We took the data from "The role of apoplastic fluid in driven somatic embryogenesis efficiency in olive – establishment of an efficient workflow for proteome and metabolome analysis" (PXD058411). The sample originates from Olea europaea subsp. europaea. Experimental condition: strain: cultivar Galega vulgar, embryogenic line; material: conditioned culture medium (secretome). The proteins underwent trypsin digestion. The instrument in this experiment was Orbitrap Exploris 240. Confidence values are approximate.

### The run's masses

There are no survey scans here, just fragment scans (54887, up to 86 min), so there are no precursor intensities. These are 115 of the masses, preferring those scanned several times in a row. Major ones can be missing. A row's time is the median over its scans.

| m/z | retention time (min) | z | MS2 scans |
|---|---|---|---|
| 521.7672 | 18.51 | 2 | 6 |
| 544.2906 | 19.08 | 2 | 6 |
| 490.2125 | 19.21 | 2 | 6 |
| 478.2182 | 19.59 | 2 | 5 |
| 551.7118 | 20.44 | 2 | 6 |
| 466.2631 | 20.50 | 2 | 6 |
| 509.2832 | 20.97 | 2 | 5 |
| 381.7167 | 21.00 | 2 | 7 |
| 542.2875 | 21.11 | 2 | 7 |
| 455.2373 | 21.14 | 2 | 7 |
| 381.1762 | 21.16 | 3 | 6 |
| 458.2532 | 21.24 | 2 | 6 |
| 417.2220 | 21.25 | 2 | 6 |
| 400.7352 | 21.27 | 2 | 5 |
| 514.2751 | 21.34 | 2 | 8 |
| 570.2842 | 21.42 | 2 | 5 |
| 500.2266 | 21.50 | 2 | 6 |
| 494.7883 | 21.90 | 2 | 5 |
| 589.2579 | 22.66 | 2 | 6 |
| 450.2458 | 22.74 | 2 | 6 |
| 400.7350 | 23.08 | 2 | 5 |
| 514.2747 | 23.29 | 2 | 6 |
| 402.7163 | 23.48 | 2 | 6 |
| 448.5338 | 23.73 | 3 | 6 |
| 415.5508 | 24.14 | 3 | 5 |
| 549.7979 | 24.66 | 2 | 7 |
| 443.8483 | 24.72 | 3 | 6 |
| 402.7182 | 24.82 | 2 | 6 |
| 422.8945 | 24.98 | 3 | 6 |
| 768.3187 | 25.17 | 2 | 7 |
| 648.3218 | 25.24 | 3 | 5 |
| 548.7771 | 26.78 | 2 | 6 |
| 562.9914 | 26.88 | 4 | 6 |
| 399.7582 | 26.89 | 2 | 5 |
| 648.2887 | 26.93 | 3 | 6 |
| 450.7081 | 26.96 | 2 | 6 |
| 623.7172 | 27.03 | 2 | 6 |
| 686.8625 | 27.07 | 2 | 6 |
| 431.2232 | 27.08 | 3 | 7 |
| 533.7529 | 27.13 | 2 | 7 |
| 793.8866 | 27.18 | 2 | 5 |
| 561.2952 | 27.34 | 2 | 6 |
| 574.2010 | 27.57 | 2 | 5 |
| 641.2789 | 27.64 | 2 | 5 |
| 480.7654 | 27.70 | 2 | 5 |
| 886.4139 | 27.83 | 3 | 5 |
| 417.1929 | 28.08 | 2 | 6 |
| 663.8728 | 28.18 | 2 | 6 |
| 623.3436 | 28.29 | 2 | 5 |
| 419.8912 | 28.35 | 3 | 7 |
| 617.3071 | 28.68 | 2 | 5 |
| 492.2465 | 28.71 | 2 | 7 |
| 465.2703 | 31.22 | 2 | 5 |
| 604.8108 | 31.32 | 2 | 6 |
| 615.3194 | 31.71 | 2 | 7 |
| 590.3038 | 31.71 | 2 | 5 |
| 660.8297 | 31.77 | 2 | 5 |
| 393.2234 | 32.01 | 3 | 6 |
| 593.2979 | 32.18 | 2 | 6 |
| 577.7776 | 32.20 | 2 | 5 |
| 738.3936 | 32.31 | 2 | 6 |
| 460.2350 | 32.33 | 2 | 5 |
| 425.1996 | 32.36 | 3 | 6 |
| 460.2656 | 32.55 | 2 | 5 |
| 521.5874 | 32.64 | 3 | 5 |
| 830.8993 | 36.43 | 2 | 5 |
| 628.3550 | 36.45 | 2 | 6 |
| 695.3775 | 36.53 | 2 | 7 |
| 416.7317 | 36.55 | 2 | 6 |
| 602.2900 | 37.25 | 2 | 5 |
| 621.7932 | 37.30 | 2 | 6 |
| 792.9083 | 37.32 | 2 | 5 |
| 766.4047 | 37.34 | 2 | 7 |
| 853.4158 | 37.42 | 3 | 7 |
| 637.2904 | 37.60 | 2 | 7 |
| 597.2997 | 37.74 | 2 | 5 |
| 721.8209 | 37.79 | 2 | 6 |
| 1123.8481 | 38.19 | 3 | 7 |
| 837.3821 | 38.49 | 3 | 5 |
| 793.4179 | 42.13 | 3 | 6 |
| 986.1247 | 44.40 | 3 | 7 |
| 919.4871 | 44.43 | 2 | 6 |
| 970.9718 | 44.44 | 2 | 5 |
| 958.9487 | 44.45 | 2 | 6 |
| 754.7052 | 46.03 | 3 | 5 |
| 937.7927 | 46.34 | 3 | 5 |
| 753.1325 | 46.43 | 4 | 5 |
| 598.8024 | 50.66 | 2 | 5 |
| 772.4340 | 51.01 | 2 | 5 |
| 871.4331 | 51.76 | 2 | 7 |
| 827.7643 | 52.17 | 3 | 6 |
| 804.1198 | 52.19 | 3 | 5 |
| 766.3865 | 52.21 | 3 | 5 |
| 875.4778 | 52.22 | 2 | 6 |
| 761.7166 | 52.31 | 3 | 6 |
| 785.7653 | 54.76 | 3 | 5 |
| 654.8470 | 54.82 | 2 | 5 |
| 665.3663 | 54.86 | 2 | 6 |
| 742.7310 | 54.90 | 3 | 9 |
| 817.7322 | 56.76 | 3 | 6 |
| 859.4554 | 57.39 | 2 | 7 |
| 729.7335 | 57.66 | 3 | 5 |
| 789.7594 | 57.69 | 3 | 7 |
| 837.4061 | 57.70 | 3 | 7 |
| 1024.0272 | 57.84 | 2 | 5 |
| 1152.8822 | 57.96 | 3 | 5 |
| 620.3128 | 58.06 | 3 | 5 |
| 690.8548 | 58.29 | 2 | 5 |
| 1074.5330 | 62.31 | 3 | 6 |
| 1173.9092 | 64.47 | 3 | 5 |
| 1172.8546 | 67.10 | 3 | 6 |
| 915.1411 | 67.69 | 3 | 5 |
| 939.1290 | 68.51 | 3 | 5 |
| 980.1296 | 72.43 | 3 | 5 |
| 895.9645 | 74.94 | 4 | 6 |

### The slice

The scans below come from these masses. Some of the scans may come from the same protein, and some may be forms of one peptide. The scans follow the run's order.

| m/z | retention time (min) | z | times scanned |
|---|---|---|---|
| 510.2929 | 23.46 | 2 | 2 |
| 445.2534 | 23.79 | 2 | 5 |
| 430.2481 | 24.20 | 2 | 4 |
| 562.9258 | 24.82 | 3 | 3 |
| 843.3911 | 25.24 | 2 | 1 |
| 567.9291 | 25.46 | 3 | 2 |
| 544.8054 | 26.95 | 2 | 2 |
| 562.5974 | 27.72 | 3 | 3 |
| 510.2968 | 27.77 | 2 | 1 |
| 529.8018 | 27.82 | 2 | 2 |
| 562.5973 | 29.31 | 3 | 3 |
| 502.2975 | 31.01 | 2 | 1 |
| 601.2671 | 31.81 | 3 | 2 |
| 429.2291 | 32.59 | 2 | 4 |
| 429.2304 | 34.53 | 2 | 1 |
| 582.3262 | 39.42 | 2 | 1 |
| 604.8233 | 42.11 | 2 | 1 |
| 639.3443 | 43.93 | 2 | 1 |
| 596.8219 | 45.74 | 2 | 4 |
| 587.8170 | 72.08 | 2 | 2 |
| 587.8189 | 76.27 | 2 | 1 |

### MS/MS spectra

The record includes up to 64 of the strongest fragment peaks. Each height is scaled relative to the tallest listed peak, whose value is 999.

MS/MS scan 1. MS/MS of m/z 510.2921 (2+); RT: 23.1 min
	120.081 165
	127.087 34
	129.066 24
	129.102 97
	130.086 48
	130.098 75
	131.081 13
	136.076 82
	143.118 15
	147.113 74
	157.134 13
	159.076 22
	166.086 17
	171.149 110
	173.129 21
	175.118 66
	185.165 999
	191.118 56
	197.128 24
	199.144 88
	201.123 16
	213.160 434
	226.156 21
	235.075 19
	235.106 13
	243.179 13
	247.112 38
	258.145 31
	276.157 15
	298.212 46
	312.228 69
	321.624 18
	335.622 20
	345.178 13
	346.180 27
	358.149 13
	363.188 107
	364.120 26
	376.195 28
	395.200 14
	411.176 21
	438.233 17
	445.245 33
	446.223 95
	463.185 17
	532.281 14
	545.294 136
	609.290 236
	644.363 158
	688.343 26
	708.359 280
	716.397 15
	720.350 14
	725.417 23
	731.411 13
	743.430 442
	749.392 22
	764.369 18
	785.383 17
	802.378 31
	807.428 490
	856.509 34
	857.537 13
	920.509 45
Assignments: y_1 147.113, y_2 276.157, y_3 363.188, y_5 609.290, y_6 708.359, y_7 807.428, y_8 920.509, b_2 213.160, b_3 312.228, y_1-18 129.102, y_1-17 130.086, y_2-18 258.145, y_3-18 345.178, y_4-64 446.223, y_5-64 545.294, y_6-64 644.363, y_7-64 743.430, y_8-64 856.509, a_2 185.165, internal-VV-28 171.149, internal-VV 199.144, internal-M(ox)S 235.075, internal-VM(ox) 247.112, internal-VVV 298.212, internal-VVM(ox) 346.180, internal-M(ox)SE 364.120, internal-VVVM(ox) 445.245, internal-VM(ox)SE 463.185
First choice: VIVVVM(ox)SEK
Reliability: near certain, 99%
Alternative assignments: none close

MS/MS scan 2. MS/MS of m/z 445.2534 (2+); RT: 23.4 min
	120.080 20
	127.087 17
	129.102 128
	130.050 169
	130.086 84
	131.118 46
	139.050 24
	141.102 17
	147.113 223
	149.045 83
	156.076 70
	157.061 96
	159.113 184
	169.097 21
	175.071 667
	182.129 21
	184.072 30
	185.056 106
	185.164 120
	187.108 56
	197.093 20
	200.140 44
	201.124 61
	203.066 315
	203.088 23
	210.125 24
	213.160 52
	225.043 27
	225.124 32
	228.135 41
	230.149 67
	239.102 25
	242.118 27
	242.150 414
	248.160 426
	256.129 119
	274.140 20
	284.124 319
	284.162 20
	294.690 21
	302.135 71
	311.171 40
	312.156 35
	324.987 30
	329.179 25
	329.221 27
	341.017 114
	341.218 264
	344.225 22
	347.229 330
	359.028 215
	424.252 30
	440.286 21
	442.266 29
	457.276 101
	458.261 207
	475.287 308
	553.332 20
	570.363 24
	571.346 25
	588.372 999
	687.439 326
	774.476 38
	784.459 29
Assignments: y_1 147.113, y_2 248.160, y_3 347.229, y_4 475.287, y_5 588.372, y_5(2+) 294.690, y_6 687.439, y_6(2+) 344.225, y_7 774.476, b_2 203.066, b_3 302.135, y_1-18 129.102, y_1-17 130.086, y_2-18 230.149, y_3-18 329.221, y_4-18 457.276, y_4-17 458.261, y_5-18 570.363, y_5-17 571.346, b_2-18 185.056, b_3-18 284.124, a_2 175.071, a_3 274.140, internal-SV-28 159.113, internal-SV-18 169.097, internal-VL-28 185.164, internal-SV 187.108, internal-QV-28 200.140, internal-VT 201.124, internal-VL 213.160, internal-QV 228.135, internal-LQ 242.150, internal-VLQ 341.218, internal-VLQV 440.286, internal-LQVT 442.266
First choice: DSVLQVTK
Reliability: near certain, 99%
Alternative assignments: none close

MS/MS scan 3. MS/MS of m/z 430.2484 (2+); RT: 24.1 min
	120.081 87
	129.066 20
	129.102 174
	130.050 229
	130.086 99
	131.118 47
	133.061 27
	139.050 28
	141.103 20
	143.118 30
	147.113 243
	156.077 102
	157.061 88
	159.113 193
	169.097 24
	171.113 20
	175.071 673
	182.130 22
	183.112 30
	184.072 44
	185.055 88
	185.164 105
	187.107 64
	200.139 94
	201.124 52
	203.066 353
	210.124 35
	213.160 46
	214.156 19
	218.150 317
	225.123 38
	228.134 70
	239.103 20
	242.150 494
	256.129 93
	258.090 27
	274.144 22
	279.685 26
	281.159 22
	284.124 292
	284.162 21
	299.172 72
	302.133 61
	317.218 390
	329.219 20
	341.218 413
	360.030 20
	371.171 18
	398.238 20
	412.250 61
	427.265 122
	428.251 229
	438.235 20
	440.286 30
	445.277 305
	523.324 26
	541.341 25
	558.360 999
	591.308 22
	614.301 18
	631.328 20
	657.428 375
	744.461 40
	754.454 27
Assignments: y_1 147.113, y_2 218.150, y_3 317.218, y_4 445.277, y_5 558.360, y_5(2+) 279.685, y_6 657.428, y_6(2+) 329.219, y_7 744.461, b_2 203.066, b_3 302.133, y_1-18 129.102, y_1-17 130.086, y_2-18 200.139, y_2-17 201.124, y_4-18 427.265, y_4-17 428.251, b_2-18 185.055, b_3-18 284.124, a_2 175.071, internal-VA-28 143.118, internal-SV-28 159.113, internal-SV-18 169.097, internal-VA 171.113, internal-VL-28 185.164, internal-SV 187.107, internal-VL 213.160, internal-LQ-28 214.156, internal-QV 228.134, internal-LQ 242.150, internal-QVA 299.172, internal-VLQ 341.218, internal-VLQV 440.286
First choice: DSVLQVAK
Reliability: near certain, 99%
Alternative assignments: none close

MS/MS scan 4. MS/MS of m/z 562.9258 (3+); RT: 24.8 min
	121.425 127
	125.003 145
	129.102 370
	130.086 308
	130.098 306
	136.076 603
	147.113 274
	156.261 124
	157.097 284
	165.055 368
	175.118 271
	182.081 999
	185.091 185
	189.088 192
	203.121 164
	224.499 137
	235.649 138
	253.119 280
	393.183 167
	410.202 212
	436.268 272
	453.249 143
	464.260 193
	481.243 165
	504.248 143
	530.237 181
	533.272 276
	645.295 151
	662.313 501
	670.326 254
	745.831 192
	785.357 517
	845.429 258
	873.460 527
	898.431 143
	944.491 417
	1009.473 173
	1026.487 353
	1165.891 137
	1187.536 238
Assignments: y_1 147.113, y_4 533.272, y_5 670.326, y_6 785.357, y_6(2+) 393.183, y_7 898.431, y_10 1187.536, y_13(2+) 745.831, y_1-18 129.102, y_1-17 130.086
First choice: VPSSESDSLN(deam)HWAEK
Reliability: near certain, 99%
Alternative assignments: none close

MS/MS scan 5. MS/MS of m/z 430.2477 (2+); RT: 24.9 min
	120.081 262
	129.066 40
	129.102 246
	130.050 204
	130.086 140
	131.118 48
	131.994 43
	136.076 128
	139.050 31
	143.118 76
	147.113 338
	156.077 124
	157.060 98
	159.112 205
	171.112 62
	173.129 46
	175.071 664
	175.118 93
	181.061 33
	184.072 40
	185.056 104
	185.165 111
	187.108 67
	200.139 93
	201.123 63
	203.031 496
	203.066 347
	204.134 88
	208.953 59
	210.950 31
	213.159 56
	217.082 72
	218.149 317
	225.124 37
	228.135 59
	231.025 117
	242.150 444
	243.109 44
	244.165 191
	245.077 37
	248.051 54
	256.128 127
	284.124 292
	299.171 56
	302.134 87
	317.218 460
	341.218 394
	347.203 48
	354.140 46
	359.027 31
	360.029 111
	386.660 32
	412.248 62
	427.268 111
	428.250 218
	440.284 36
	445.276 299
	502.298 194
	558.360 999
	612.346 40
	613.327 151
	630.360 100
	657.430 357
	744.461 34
The same precursor as scan 3. Shared peaks include scan 3's b_3, y_1, y_2, y_3, y_4, y_5, y_6 and y_7.
Assignments: y_1 147.113, y_2 218.149, y_3 317.218, y_4 445.276, y_5 558.360, y_6 657.430, y_7 744.461, b_2 203.066, b_3 302.134, y_1-18 129.102, y_1-17 130.086, y_2-18 200.139, y_2-17 201.123, y_4-18 427.268, y_4-17 428.250, b_2-18 185.056, b_3-18 284.124, a_2 175.071, internal-VA-28 143.118, internal-SV-28 159.112, internal-VA 171.112, internal-VL-28 185.165, internal-SV 187.108, internal-VL 213.159, internal-QV 228.135, internal-LQ 242.150, internal-QVA 299.171, internal-VLQ 341.218, internal-VLQV 440.284
First choice: DSVLQVAK
Reliability: near certain, 99%
Alternative assignments: none close

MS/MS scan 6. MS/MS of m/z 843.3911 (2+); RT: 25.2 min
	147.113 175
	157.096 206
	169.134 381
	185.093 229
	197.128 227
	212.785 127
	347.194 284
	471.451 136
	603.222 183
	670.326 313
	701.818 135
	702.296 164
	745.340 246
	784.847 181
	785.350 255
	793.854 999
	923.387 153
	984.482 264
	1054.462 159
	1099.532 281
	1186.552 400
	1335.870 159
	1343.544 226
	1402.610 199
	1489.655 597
Against scan 4, the neutral mass is about 0.99 Da lighter. Recurring here: that scan's y_1 and y_5. Moved by the same mass, divided by the ion's charge: scan 4's y_10 to 1186.552, y_13(2+) to 745.340.
Assignments: y_1 147.113, y_3 347.194, y_5 670.326, y_8 984.482, y_9 1099.532, y_10 1186.552, y_12 1402.610, y_12(2+) 701.818, y_13 1489.655, y_13(2+) 745.340, y_14(2+) 793.854, b_2 197.128, b_7 702.296, y_14-18(2+) 784.847, y_14-17(2+) 785.350, a_2 169.134, internal-PS-28 157.096, internal-PS 185.093, internal-PSSESD 603.222
First choice: VPSSESDSLNHWAEK
Reliability: near certain, 99%
Alternative assignments: none close

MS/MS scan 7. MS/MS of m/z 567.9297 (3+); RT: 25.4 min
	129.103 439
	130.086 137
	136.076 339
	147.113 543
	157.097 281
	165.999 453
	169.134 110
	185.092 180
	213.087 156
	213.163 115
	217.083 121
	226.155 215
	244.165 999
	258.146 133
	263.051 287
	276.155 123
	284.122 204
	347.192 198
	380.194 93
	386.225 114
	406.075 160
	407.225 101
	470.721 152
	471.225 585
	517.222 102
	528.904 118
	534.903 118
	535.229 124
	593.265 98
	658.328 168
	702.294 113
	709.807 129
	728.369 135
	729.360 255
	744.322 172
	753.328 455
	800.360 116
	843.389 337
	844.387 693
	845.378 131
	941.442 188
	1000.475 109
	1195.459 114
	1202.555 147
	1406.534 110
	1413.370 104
Against scan 6, this peptide measures about 16.00 Da heavier. Recurring here: that scan's b_7, y_1 and y_3. Shifted by that mass, divided by the ion's charge: scan 6's y_8 to 1000.475, y_10 to 1202.555, y_12(2+) to 709.807, y_13(2+) to 753.328.
Assignments: y_1 147.113, y_2 276.155, y_3 347.192, y_6 800.360, y_8 1000.475, y_10 1202.555, y_12(2+) 709.807, y_13(2+) 753.328, y_14(3+) 534.903, b_7 702.294, y_1-18 129.103, y_1-17 130.086, y_2-18 258.146, y_10-17(2+) 593.265, y_13-18(2+) 744.322, a_2 169.134
First choice: VPSSESDSLNHW(ox)AEK
Reliability: toss-up, 60%
Alternative assignments: VPSSESDSLNH(ox)WAEK, long shot, 15%
Positional isomers that this scan does not fully resolve.

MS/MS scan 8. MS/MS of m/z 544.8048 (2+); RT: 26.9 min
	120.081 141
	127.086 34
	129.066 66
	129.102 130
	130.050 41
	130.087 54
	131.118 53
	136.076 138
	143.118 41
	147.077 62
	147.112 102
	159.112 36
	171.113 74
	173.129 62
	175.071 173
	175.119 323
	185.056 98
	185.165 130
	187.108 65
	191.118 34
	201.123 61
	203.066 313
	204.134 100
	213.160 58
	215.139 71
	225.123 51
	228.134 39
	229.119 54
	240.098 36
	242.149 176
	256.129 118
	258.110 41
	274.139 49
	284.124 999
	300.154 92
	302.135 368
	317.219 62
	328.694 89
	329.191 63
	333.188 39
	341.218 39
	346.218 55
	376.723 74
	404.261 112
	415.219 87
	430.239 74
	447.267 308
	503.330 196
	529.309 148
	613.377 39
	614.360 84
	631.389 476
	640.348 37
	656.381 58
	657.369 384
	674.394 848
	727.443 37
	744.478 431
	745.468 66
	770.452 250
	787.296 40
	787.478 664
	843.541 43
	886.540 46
Compared with scan 2, the neutral mass is about 199.10 Da heavier. Recurring here: that scan's b_2 and b_3. Moved by the same mass: that scan's y_1 to 346.218 (y_2 here), y_2 to 447.267 (y_3 here), y_4 to 674.394 (y_5 here), y_5 to 787.478 (y_6 here), y_6 to 886.540 (y_7 here).
Assignments: y_1 175.119, y_2 346.218, y_3 447.267, y_5 674.394, y_6 787.478, y_7 886.540, b_2 203.066, b_3 302.135, b_4 415.219, y_2-17 329.191, y_3-17 430.239, y_4-17 529.309, y_5-18 656.381, y_5-17 657.369, y_5-18(2+) 328.694, y_6-17 770.452, b_2-18 185.056, b_3-18 284.124, a_2 175.071, a_3 274.139, internal-SV-28 159.112, internal-VT-28 173.129, internal-VL-28 185.165, internal-SV 187.108, internal-VT 201.123, internal-VL 213.160, internal-QV 228.134, internal-LQ 242.149, internal-VLQ 341.218
First choice: DSVLQVTK(carb)R
Reliability: very likely, 90%
Alternative assignments: none close

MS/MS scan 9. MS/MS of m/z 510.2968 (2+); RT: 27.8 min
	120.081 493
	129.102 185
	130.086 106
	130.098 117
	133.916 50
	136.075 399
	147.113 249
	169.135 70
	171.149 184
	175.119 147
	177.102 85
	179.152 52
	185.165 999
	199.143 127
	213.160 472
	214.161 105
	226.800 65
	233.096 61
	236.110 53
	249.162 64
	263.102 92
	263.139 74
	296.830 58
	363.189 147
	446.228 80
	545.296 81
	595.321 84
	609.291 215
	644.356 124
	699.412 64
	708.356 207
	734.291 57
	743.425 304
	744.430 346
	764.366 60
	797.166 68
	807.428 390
Same precursor as scan 1, but 5 min later. Recurring here: that scan's b_2, y_1, y_3, y_5, y_6 and y_7.
Assignments: y_1 147.113, y_3 363.189, y_5 609.291, y_6 708.356, y_7 807.428, b_2 213.160, b_7 744.430, y_1-18 129.102, y_1-17 130.086, y_4-64 446.228, y_5-64 545.296, y_6-64 644.356, y_7-64 743.425, a_2 185.165, internal-VV-28 171.149, internal-VV 199.143, b_2 isotope 214.161
First choice: VIVVVM(ox)SEK
Reliability: near certain, 99%
Alternative assignments: none close

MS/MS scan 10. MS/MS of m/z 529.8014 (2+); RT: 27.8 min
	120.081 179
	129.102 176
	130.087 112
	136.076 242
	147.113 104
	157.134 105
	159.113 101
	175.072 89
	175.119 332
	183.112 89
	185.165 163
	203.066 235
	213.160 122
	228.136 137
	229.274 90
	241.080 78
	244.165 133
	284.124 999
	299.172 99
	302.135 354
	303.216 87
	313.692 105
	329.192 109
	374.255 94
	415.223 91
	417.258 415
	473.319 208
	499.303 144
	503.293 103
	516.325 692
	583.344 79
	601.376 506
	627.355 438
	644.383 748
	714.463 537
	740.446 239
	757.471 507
Compared with scan 3, this peptide measures about 199.11 Da heavier. The peaks in common include that scan's b_2 and b_3. Shifted by that mass: that scan's y_2 to 417.258 (y_3 here), y_3 to 516.325 (y_4 here), y_4 to 644.383 (y_5 here), y_5 to 757.471 (y_6 here).
Assignments: y_1 175.119, y_3 417.258, y_4 516.325, y_5 644.383, y_6 757.471, b_2 203.066, b_3 302.135, b_4 415.223, y_2-17 329.192, y_4-17 499.303, y_5-17 627.355, y_6-17 740.446, b_3-18 284.124, a_2 175.072, internal-VL-28 185.165, internal-VL 213.160, internal-QV 228.136, internal-QVA 299.172
First choice: DSVLQVAK(carb)R
Reliability: very likely, 85%
Alternative assignments: none close

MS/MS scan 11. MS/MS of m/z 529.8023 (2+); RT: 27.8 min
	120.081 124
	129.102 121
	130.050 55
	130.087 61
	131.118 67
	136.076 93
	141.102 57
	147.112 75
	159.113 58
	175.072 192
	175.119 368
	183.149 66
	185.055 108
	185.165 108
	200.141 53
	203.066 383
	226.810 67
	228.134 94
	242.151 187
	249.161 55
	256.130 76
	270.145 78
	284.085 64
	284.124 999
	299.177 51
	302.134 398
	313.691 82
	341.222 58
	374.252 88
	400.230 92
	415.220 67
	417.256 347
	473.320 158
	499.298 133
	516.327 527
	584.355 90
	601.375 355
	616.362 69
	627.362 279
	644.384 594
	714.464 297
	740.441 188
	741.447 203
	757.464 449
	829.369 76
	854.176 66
Same precursor as scan 10 and at about the same time. Recurring here: scan 10's b_2, b_3, b_4, y_1, y_3, y_4, y_5 and y_6.
Assignments: y_1 175.119, y_3 417.256, y_4 516.327, y_5 644.384, y_6 757.464, b_2 203.066, b_3 302.134, b_4 415.220, y_3-17 400.230, y_4-17 499.298, y_5-17 627.362, y_6-17 740.441, b_2-18 185.055, b_3-18 284.124, a_2 175.072, internal-QV-28 200.141, internal-QV 228.134, internal-LQ 242.151
First choice: DSVLQVAK(carb)R
Reliability: very likely, 90%
Alternative assignments: none close

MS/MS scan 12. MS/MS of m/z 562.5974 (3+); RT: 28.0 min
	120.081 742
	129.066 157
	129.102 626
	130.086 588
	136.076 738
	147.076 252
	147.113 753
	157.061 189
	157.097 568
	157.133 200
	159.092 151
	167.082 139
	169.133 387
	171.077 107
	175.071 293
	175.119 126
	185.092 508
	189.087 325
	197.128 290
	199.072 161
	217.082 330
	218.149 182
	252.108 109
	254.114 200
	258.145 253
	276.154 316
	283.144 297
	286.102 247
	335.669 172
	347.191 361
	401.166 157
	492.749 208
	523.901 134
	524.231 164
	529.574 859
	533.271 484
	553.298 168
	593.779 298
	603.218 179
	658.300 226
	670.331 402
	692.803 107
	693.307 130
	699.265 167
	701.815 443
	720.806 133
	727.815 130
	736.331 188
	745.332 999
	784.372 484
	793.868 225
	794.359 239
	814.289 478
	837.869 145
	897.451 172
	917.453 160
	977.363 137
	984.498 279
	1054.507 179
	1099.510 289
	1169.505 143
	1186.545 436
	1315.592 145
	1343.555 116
Same neutral mass as scan 6, at another charge, but 3 min later. The peaks in common include that scan's y_1, y_3, y_5, y_8, y_9, y_10, y_12(2+) and y_13(2+).
Assignments: y_1 147.113, y_2 276.154, y_3 347.191, y_4 533.271, y_5 670.331, y_5(2+) 335.669, y_6 784.372, y_7 897.451, y_8 984.498, y_8(2+) 492.749, y_9 1099.510, y_10 1186.545, y_10(2+) 593.779, y_11 1315.592, y_11(2+) 658.300, y_12(2+) 701.815, y_13(2+) 745.332, y_14(3+) 529.574, b_2 197.128, y_1-18 129.102, y_1-17 130.086, y_2-18 258.145, y_12-18(2+) 692.803, y_12-17(2+) 693.307, y_13-18(2+) 736.331, a_2 169.133, internal-SS-28 147.076, internal-SS-18 157.061, internal-PS-28 157.097, internal-PS-18 167.082, internal-SS 175.071, internal-PS 185.092, internal-SE-28 189.087, internal-SE-18 199.072, internal-SE 217.082, internal-NH 252.108, internal-PSSE 401.166, Imm-W 159.092
First choice: VPSSESDSLNHWAEK
Reliability: near certain, 99%
Alternative assignments: none close

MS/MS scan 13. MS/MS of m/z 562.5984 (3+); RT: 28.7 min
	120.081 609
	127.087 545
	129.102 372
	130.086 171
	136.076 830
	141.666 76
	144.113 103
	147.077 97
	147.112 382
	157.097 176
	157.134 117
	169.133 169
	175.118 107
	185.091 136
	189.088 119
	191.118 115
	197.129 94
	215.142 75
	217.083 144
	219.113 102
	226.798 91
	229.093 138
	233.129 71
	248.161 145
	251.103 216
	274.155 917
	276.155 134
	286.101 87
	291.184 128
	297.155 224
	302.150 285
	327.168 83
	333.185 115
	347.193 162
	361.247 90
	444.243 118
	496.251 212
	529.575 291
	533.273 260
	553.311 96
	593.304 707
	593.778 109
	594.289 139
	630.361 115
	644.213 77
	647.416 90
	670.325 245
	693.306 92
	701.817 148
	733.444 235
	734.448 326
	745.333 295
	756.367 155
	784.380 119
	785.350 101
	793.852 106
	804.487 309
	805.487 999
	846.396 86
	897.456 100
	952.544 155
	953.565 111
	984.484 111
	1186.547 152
The same precursor as scan 12. Recurring here: scan 12's y_6, y_7, y_8, y_10, y_10(2+), y_12(2+), y_13(2+) and y_14(3+).
Assignments: y_1 147.112, y_2 276.155, y_3 347.193, y_4 533.273, y_5 670.325, y_6 784.380, y_7 897.456, y_8 984.484, y_10 1186.547, y_10(2+) 593.778, y_12(2+) 701.817, y_13(2+) 745.333, y_14(2+) 793.852, y_14(3+) 529.575, b_2 197.129, y_1-18 129.102, y_1-17 130.086, y_12-17(2+) 693.306, y_14-17(2+) 785.350, a_2 169.133
First choice: VPSSESDSLNHWAEK
Reliability: near certain, 99%
Alternative assignments: none close

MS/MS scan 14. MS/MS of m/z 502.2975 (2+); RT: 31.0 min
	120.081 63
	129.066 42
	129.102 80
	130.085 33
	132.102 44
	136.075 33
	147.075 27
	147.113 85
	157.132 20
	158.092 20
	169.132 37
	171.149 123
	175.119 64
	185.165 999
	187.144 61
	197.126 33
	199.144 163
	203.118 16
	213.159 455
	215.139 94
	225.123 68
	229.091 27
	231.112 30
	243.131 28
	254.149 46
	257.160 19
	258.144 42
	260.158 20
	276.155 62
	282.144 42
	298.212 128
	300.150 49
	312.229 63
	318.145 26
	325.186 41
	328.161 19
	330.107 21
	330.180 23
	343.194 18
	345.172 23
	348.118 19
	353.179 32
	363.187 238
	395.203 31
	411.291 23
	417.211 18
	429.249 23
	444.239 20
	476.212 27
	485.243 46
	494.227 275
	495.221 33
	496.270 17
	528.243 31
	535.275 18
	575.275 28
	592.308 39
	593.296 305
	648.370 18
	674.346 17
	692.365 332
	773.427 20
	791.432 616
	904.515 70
Compared with scan 1, the neutral mass is about 15.99 Da lighter. The peaks in common include scan 1's b_2, b_3, y_1, y_2 and y_3. Moved by the same mass: that scan's y_5 to 593.296, y_6 to 692.365, y_7 to 791.432, y_8 to 904.515.
Assignments: y_1 147.113, y_2 276.155, y_3 363.187, y_4 494.227, y_5 593.296, y_6 692.365, y_7 791.432, y_8 904.515, b_2 213.159, b_3 312.229, y_1-18 129.102, y_1-17 130.085, y_2-18 258.144, y_3-18 345.172, y_4-18 476.212, y_7-18 773.427, a_2 185.165, internal-VV-28 171.149, internal-VV 199.144, internal-VVV 298.212, internal-VVVM 429.249
First choice: VIVVVMSEK
Reliability: near certain, 99%
Alternative assignments: none close

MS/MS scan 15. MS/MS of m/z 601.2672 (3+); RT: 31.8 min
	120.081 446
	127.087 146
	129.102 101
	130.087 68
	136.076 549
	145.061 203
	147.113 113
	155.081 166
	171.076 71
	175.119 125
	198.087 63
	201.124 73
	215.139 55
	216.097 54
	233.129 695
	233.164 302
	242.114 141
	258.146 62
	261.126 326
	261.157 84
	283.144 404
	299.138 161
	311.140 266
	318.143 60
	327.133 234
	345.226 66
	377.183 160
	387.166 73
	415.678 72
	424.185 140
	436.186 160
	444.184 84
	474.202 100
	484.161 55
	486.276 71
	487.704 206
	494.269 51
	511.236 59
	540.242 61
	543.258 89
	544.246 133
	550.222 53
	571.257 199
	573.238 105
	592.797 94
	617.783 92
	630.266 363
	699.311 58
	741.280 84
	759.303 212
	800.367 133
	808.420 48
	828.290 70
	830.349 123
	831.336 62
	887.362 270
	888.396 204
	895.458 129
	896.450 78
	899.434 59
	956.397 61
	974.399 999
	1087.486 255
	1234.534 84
Assignments: y_1 147.113, y_3 436.186, y_4 573.238, y_5 630.266, y_6 759.303, y_7 830.349, y_7(2+) 415.678, y_8 887.362, y_8(2+) 444.184, y_9 974.399, y_9(2+) 487.704, y_10 1087.486, y_10(2+) 544.246, y_11(2+) 617.783, y_12(2+) 699.311, b_2 145.061, b_3 242.114, y_1-18 129.102, y_1-17 130.087, y_2-18 258.146, y_9-18 956.397, b_4-18 387.166, b_5-18 550.222, internal-GP-28 127.087, internal-GP 155.081, internal-SGA-18 198.087, internal-IS 201.124, internal-SGA 216.097, internal-YF-28 283.144, internal-YY-28 299.138, internal-YF 311.140, internal-GPY 318.143, internal-YY 327.133, internal-PYY 424.185, internal-YYF 474.202, internal-EGHC(cam) 484.161, internal-PYYF 571.257, Imm-F 120.081, Imm-Y 136.076
First choice: SGPYYFISGAEGHC(cam)EK
Reliability: near certain, 99%
Alternative assignments: none close

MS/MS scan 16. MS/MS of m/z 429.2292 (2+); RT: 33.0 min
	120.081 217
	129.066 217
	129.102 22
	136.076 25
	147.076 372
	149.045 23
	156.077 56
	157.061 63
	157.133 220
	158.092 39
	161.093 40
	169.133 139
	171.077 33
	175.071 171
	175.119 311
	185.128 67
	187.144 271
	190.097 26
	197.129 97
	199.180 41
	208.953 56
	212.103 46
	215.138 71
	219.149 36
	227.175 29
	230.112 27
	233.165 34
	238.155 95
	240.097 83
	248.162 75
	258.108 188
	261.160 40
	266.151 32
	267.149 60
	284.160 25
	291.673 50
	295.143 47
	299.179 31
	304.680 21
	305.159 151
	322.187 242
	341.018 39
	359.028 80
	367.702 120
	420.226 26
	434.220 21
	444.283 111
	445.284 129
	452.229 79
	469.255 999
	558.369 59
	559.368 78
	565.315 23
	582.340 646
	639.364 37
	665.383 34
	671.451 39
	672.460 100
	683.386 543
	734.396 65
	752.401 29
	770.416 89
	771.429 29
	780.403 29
Assignments: y_1 175.119, y_2 322.187, y_3 469.255, y_4 582.340, y_4(2+) 291.673, y_5 683.386, y_6 770.416, b_2 175.071, y_1-17 158.092, y_2-17 305.159, y_3-17 452.229, y_4-17 565.315, y_5-18 665.383, y_6-18 752.401, b_2-18 157.061, b_3-18 258.108, a_2 147.076, parent-18(2+) 420.226, internal-TL-28 187.144, internal-TL-18 197.129, internal-TL 215.138, internal-LF-28 233.165, internal-LF 261.160, internal-FF-28 267.149, internal-FF 295.143, Imm-F 120.081
First choice: SSTLFFR
Reliability: near certain, 99%
Alternative assignments: none close

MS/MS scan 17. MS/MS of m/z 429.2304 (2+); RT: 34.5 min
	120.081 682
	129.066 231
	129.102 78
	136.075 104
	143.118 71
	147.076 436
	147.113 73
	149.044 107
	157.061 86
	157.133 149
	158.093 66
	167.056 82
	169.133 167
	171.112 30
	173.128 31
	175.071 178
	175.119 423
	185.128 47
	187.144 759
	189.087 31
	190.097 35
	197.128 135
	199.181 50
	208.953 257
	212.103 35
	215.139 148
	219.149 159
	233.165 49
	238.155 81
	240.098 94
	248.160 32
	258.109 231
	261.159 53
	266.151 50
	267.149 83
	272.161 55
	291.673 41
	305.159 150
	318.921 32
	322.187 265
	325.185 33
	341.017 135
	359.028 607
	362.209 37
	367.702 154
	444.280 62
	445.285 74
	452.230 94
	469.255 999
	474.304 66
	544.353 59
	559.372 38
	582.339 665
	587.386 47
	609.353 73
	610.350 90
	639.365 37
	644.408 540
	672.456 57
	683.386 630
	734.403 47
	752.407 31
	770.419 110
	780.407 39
The same precursor as scan 16, but 2 min later. Shared peaks include that scan's b_2, y_1, y_2, y_3, y_4, y_4(2+), y_5 and y_6.
Assignments: y_1 175.119, y_2 322.187, y_3 469.255, y_4 582.339, y_4(2+) 291.673, y_5 683.386, y_6 770.419, b_2 175.071, y_1-17 158.093, y_2-17 305.159, y_3-17 452.230, y_6-18 752.407, b_2-18 157.061, b_3-18 258.109, a_2 147.076, internal-TL-28 187.144, internal-ST 189.087, internal-TL-18 197.128, internal-TL 215.139, internal-LF-28 233.165, internal-LF 261.159, internal-TLF 362.209, Imm-F 120.081
First choice: SSTLFFR
Reliability: near certain, 99%
Alternative assignments: none close

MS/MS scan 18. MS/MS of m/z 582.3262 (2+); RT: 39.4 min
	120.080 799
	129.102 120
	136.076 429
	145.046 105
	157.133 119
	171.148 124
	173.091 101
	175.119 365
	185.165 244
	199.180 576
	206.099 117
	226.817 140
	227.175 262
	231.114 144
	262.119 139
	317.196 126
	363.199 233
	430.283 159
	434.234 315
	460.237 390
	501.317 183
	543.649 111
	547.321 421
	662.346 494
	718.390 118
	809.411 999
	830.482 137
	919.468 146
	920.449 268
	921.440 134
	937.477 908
Assignments: y_1 175.119, y_3 363.199, y_4 434.234, y_5 547.321, y_6 662.346, y_7 809.411, y_8 937.477, b_2 227.175, y_8-18 919.468, y_8-17 920.449, y_8-18(2+) 460.237, a_2 199.180, internal-AT 173.091, Imm-F 120.080
First choice: LLQFDLATSR
Reliability: near certain, 99%
Alternative assignments: none close

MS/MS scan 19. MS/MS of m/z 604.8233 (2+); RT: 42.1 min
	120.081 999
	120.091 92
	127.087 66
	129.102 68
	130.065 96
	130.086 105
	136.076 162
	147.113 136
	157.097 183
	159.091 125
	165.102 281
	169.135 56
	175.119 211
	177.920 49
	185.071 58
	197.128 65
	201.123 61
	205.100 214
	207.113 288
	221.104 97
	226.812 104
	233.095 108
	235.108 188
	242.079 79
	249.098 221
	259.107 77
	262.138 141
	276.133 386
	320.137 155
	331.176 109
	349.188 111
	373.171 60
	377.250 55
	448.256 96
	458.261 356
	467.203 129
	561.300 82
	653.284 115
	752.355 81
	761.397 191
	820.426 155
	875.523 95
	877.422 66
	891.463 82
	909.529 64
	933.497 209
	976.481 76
Assignments: y_1 147.113, y_2 349.188, y_3 448.256, y_7 820.426, y_8 933.497, b_2 276.133, b_7 761.397, y_1-18 129.102, y_1-17 130.086, y_2-18 331.176, b_2-17 259.107, internal-IGDS 373.171, Imm-F 120.081, Imm-W 159.091
First choice: FQIGDSLVW(ox)K
Reliability: very likely, 90%
Alternative assignments: none close

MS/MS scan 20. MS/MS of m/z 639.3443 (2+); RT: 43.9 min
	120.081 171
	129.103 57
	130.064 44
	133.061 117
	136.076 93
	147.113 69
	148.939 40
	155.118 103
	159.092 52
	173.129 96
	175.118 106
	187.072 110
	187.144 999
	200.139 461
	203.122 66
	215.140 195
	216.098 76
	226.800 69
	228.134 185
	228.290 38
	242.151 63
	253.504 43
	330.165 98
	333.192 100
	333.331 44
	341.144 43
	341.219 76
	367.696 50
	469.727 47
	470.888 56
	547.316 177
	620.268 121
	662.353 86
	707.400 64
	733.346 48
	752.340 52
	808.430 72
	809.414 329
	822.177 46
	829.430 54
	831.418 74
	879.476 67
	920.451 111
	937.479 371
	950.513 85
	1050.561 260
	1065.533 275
Compared with scan 18, this peptide measures about 114.04 Da heavier. Shared peaks include scan 18's y_1, y_5, y_6, y_7 and y_8. Moved by the same mass: that scan's b_2 to 341.219 (b_3 here).
Assignments: y_1 175.118, y_5 547.316, y_6 662.353, y_7 809.414, y_8 937.479, y_9 1050.561, b_2 228.134, b_3 341.219, y_8-17 920.451, a_2 200.139, Imm-F 120.081
First choice: NLLQFDLATSR
Reliability: near certain, 99%
Alternative assignments: none close

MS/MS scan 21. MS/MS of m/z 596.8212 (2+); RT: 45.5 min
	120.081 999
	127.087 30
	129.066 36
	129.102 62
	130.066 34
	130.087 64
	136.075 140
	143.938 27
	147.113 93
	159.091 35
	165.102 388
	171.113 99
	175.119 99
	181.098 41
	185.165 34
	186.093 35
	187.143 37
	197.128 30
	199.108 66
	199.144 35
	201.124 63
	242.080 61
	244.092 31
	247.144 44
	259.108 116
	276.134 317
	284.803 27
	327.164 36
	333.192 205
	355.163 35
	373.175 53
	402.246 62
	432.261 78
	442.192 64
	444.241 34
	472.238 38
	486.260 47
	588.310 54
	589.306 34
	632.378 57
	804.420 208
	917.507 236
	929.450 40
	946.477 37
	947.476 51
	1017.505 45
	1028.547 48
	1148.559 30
Relative to scan 19, the neutral mass is about 16.00 Da lighter. Recurring here: that scan's b_2 and y_1. Moved by the same mass: scan 19's y_2 to 333.192, y_3 to 432.261, y_7 to 804.420, y_8 to 917.507.
Assignments: y_1 147.113, y_2 333.192, y_3 432.261, y_5 632.378, y_7 804.420, y_8 917.507, b_2 276.134, y_1-18 129.102, y_1-17 130.087, y_9-17 1028.547, b_2-17 259.108, parent-17(2+) 588.310, internal-IG 171.113, internal-SL 201.124, internal-IGDS 373.175, Imm-F 120.081, Imm-W 159.091
First choice: FQIGDSLVWK
Reliability: very likely, 95%
Alternative assignments: none close

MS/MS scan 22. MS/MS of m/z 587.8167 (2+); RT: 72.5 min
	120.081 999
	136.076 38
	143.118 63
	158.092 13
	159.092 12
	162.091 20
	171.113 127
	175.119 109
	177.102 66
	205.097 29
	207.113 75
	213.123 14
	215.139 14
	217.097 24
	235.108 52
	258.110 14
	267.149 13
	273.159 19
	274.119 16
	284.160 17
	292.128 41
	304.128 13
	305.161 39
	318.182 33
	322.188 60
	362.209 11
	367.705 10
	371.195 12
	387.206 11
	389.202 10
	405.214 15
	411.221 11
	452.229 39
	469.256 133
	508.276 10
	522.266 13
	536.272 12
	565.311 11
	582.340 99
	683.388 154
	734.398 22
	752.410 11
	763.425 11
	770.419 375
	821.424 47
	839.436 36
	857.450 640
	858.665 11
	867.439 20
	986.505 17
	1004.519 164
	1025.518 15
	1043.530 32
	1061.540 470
Relative to scan 17, this peptide measures about 317.17 Da heavier. Shared peaks include that scan's y_1, y_2, y_3, y_4, y_5 and y_6.
Assignments: y_1 175.119, y_2 322.188, y_3 469.256, y_4 582.340, y_5 683.388, y_6 770.419, y_7 857.450, y_8 1004.519, y_9 1061.540, b_2 171.113, b_3 318.182, b_4 405.214, y_1-17 158.092, y_2-17 305.161, y_3-17 452.229, y_4-17 565.311, y_6-18 752.410, y_7-18 839.436, y_8-18 986.505, y_9-18 1043.530, y_9-18(2+) 522.266, b_4-18 387.206, a_2 143.118, internal-GF-28 177.102, internal-GF 205.097, internal-FS-28 207.113, internal-TL 215.139, internal-FS-18 217.097, internal-FS 235.108, internal-GFS-18 274.119, internal-GFS 292.128, internal-TLF 362.209, internal-SSTL 389.202, Imm-F 120.081
First choice: LGFSSTLFFR
Reliability: near certain, 99%
Alternative assignments: none close

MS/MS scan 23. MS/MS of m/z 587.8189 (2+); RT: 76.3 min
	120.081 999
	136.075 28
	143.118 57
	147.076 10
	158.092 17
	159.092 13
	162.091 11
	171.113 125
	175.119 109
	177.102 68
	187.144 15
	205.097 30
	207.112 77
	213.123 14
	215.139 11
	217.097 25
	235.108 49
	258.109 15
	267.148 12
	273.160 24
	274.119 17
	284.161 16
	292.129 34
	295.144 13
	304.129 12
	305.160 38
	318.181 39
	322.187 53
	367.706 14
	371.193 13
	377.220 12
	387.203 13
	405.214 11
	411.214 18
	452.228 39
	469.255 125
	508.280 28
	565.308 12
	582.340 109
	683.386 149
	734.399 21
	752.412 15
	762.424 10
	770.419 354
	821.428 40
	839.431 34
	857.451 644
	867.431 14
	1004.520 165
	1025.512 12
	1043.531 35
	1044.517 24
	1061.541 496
The same precursor as scan 22, but 4 min later. Recurring here: scan 22's y_2, y_3, y_4, y_5, y_6, y_7, y_8 and y_9.
Assignments: y_1 175.119, y_2 322.187, y_3 469.255, y_4 582.340, y_5 683.386, y_6 770.419, y_7 857.451, y_8 1004.520, y_9 1061.541, b_2 171.113, b_3 318.181, b_4 405.214, y_1-17 158.092, y_2-17 305.160, y_3-17 452.228, y_4-17 565.308, y_6-18 752.412, y_9-18 1043.531, y_9-17 1044.517, b_4-18 387.203, a_2 143.118, a_4 377.220, internal-GF-28 177.102, internal-TL-28 187.144, internal-GF 205.097, internal-FS-28 207.112, internal-TL 215.139, internal-FS-18 217.097, internal-FS 235.108, internal-FF-28 267.148, internal-GFS-18 274.119, internal-GFS 292.129, internal-FF 295.144, Imm-F 120.081
First choice: LGFSSTLFFR
Reliability: near certain, 99%
Alternative assignments: none close

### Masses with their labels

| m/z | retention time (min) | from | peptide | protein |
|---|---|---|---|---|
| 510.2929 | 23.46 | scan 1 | VIVVVM(ox)SEK | a variant or close relative of Early nodulin 1 (A0A8S0V2S5) |
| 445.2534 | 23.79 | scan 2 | DSVLQVTK | Early nodulin 1 (A0A8S0V2S5) |
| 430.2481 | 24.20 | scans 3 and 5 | DSVLQVAK | a variant or close relative of Early nodulin 1 (A0A8S0V2S5) |
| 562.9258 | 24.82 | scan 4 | VPSSESDSLN(deam)HWAEK | Early nodulin 1 (A0A8S0V2S5) |
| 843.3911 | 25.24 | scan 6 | VPSSESDSLNHWAEK | Early nodulin 1 (A0A8S0V2S5) |
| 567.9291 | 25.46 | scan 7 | VPSSESDSLNHW(ox)AEK (uncertain) | Early nodulin 1 (A0A8S0V2S5), if the peptide is right |
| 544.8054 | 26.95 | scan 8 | DSVLQVTK(carb)R | Early nodulin 1 (A0A8S0V2S5) |
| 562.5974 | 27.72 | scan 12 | VPSSESDSLNHWAEK | Early nodulin 1 (A0A8S0V2S5) |
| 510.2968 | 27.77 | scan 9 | VIVVVM(ox)SEK | a variant or close relative of Early nodulin 1 (A0A8S0V2S5) |
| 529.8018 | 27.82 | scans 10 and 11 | DSVLQVAK(carb)R | a variant or close relative of Early nodulin 1 (A0A8S0V2S5) |
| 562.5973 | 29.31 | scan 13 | VPSSESDSLNHWAEK | Early nodulin 1 (A0A8S0V2S5) |
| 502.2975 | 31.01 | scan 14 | VIVVVMSEK | a variant or close relative of Early nodulin 1 (A0A8S0V2S5) |
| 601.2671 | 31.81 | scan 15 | SGPYYFISGAEGHC(cam)EK | Early nodulin 1 (A0A8S0V2S5) |
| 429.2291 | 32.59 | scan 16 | SSTLFFR | Basic 7S globulin-like (A0A8S0VLB5) |
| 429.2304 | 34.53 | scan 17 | SSTLFFR | Basic 7S globulin-like (A0A8S0VLB5) |
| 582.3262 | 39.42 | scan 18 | LLQFDLATSR | Basic 7S globulin-like (A0A8S0VLB5) |
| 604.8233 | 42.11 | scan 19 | FQIGDSLVW(ox)K | Early nodulin 1 (A0A8S0V2S5) |
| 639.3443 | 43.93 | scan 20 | NLLQFDLATSR | Basic 7S globulin-like (A0A8S0VLB5) |
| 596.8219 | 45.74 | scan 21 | FQIGDSLVWK | Early nodulin 1 (A0A8S0V2S5) |
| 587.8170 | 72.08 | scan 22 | LGFSSTLFFR | Basic 7S globulin-like (A0A8S0VLB5) |
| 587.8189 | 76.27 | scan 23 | LGFSSTLFFR | Basic 7S globulin-like (A0A8S0VLB5) |

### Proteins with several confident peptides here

- Scans 1, 2, 3, 4, 5, 6, 8, 9, 10, 11, 12, 13, 14, 15, 19 and 21: 8 peptides of Early nodulin 1 (OLEA9_A119526, A0A8S0V2S5) or of its close relatives. Scan 7 may belong here too.
- Scans 16, 17, 18, 20, 22 and 23: 4 peptides of Basic 7S globulin-like (OLEA9_A000462, A0A8S0VLB5). These scans cover residues 403-423 of its 436 residues.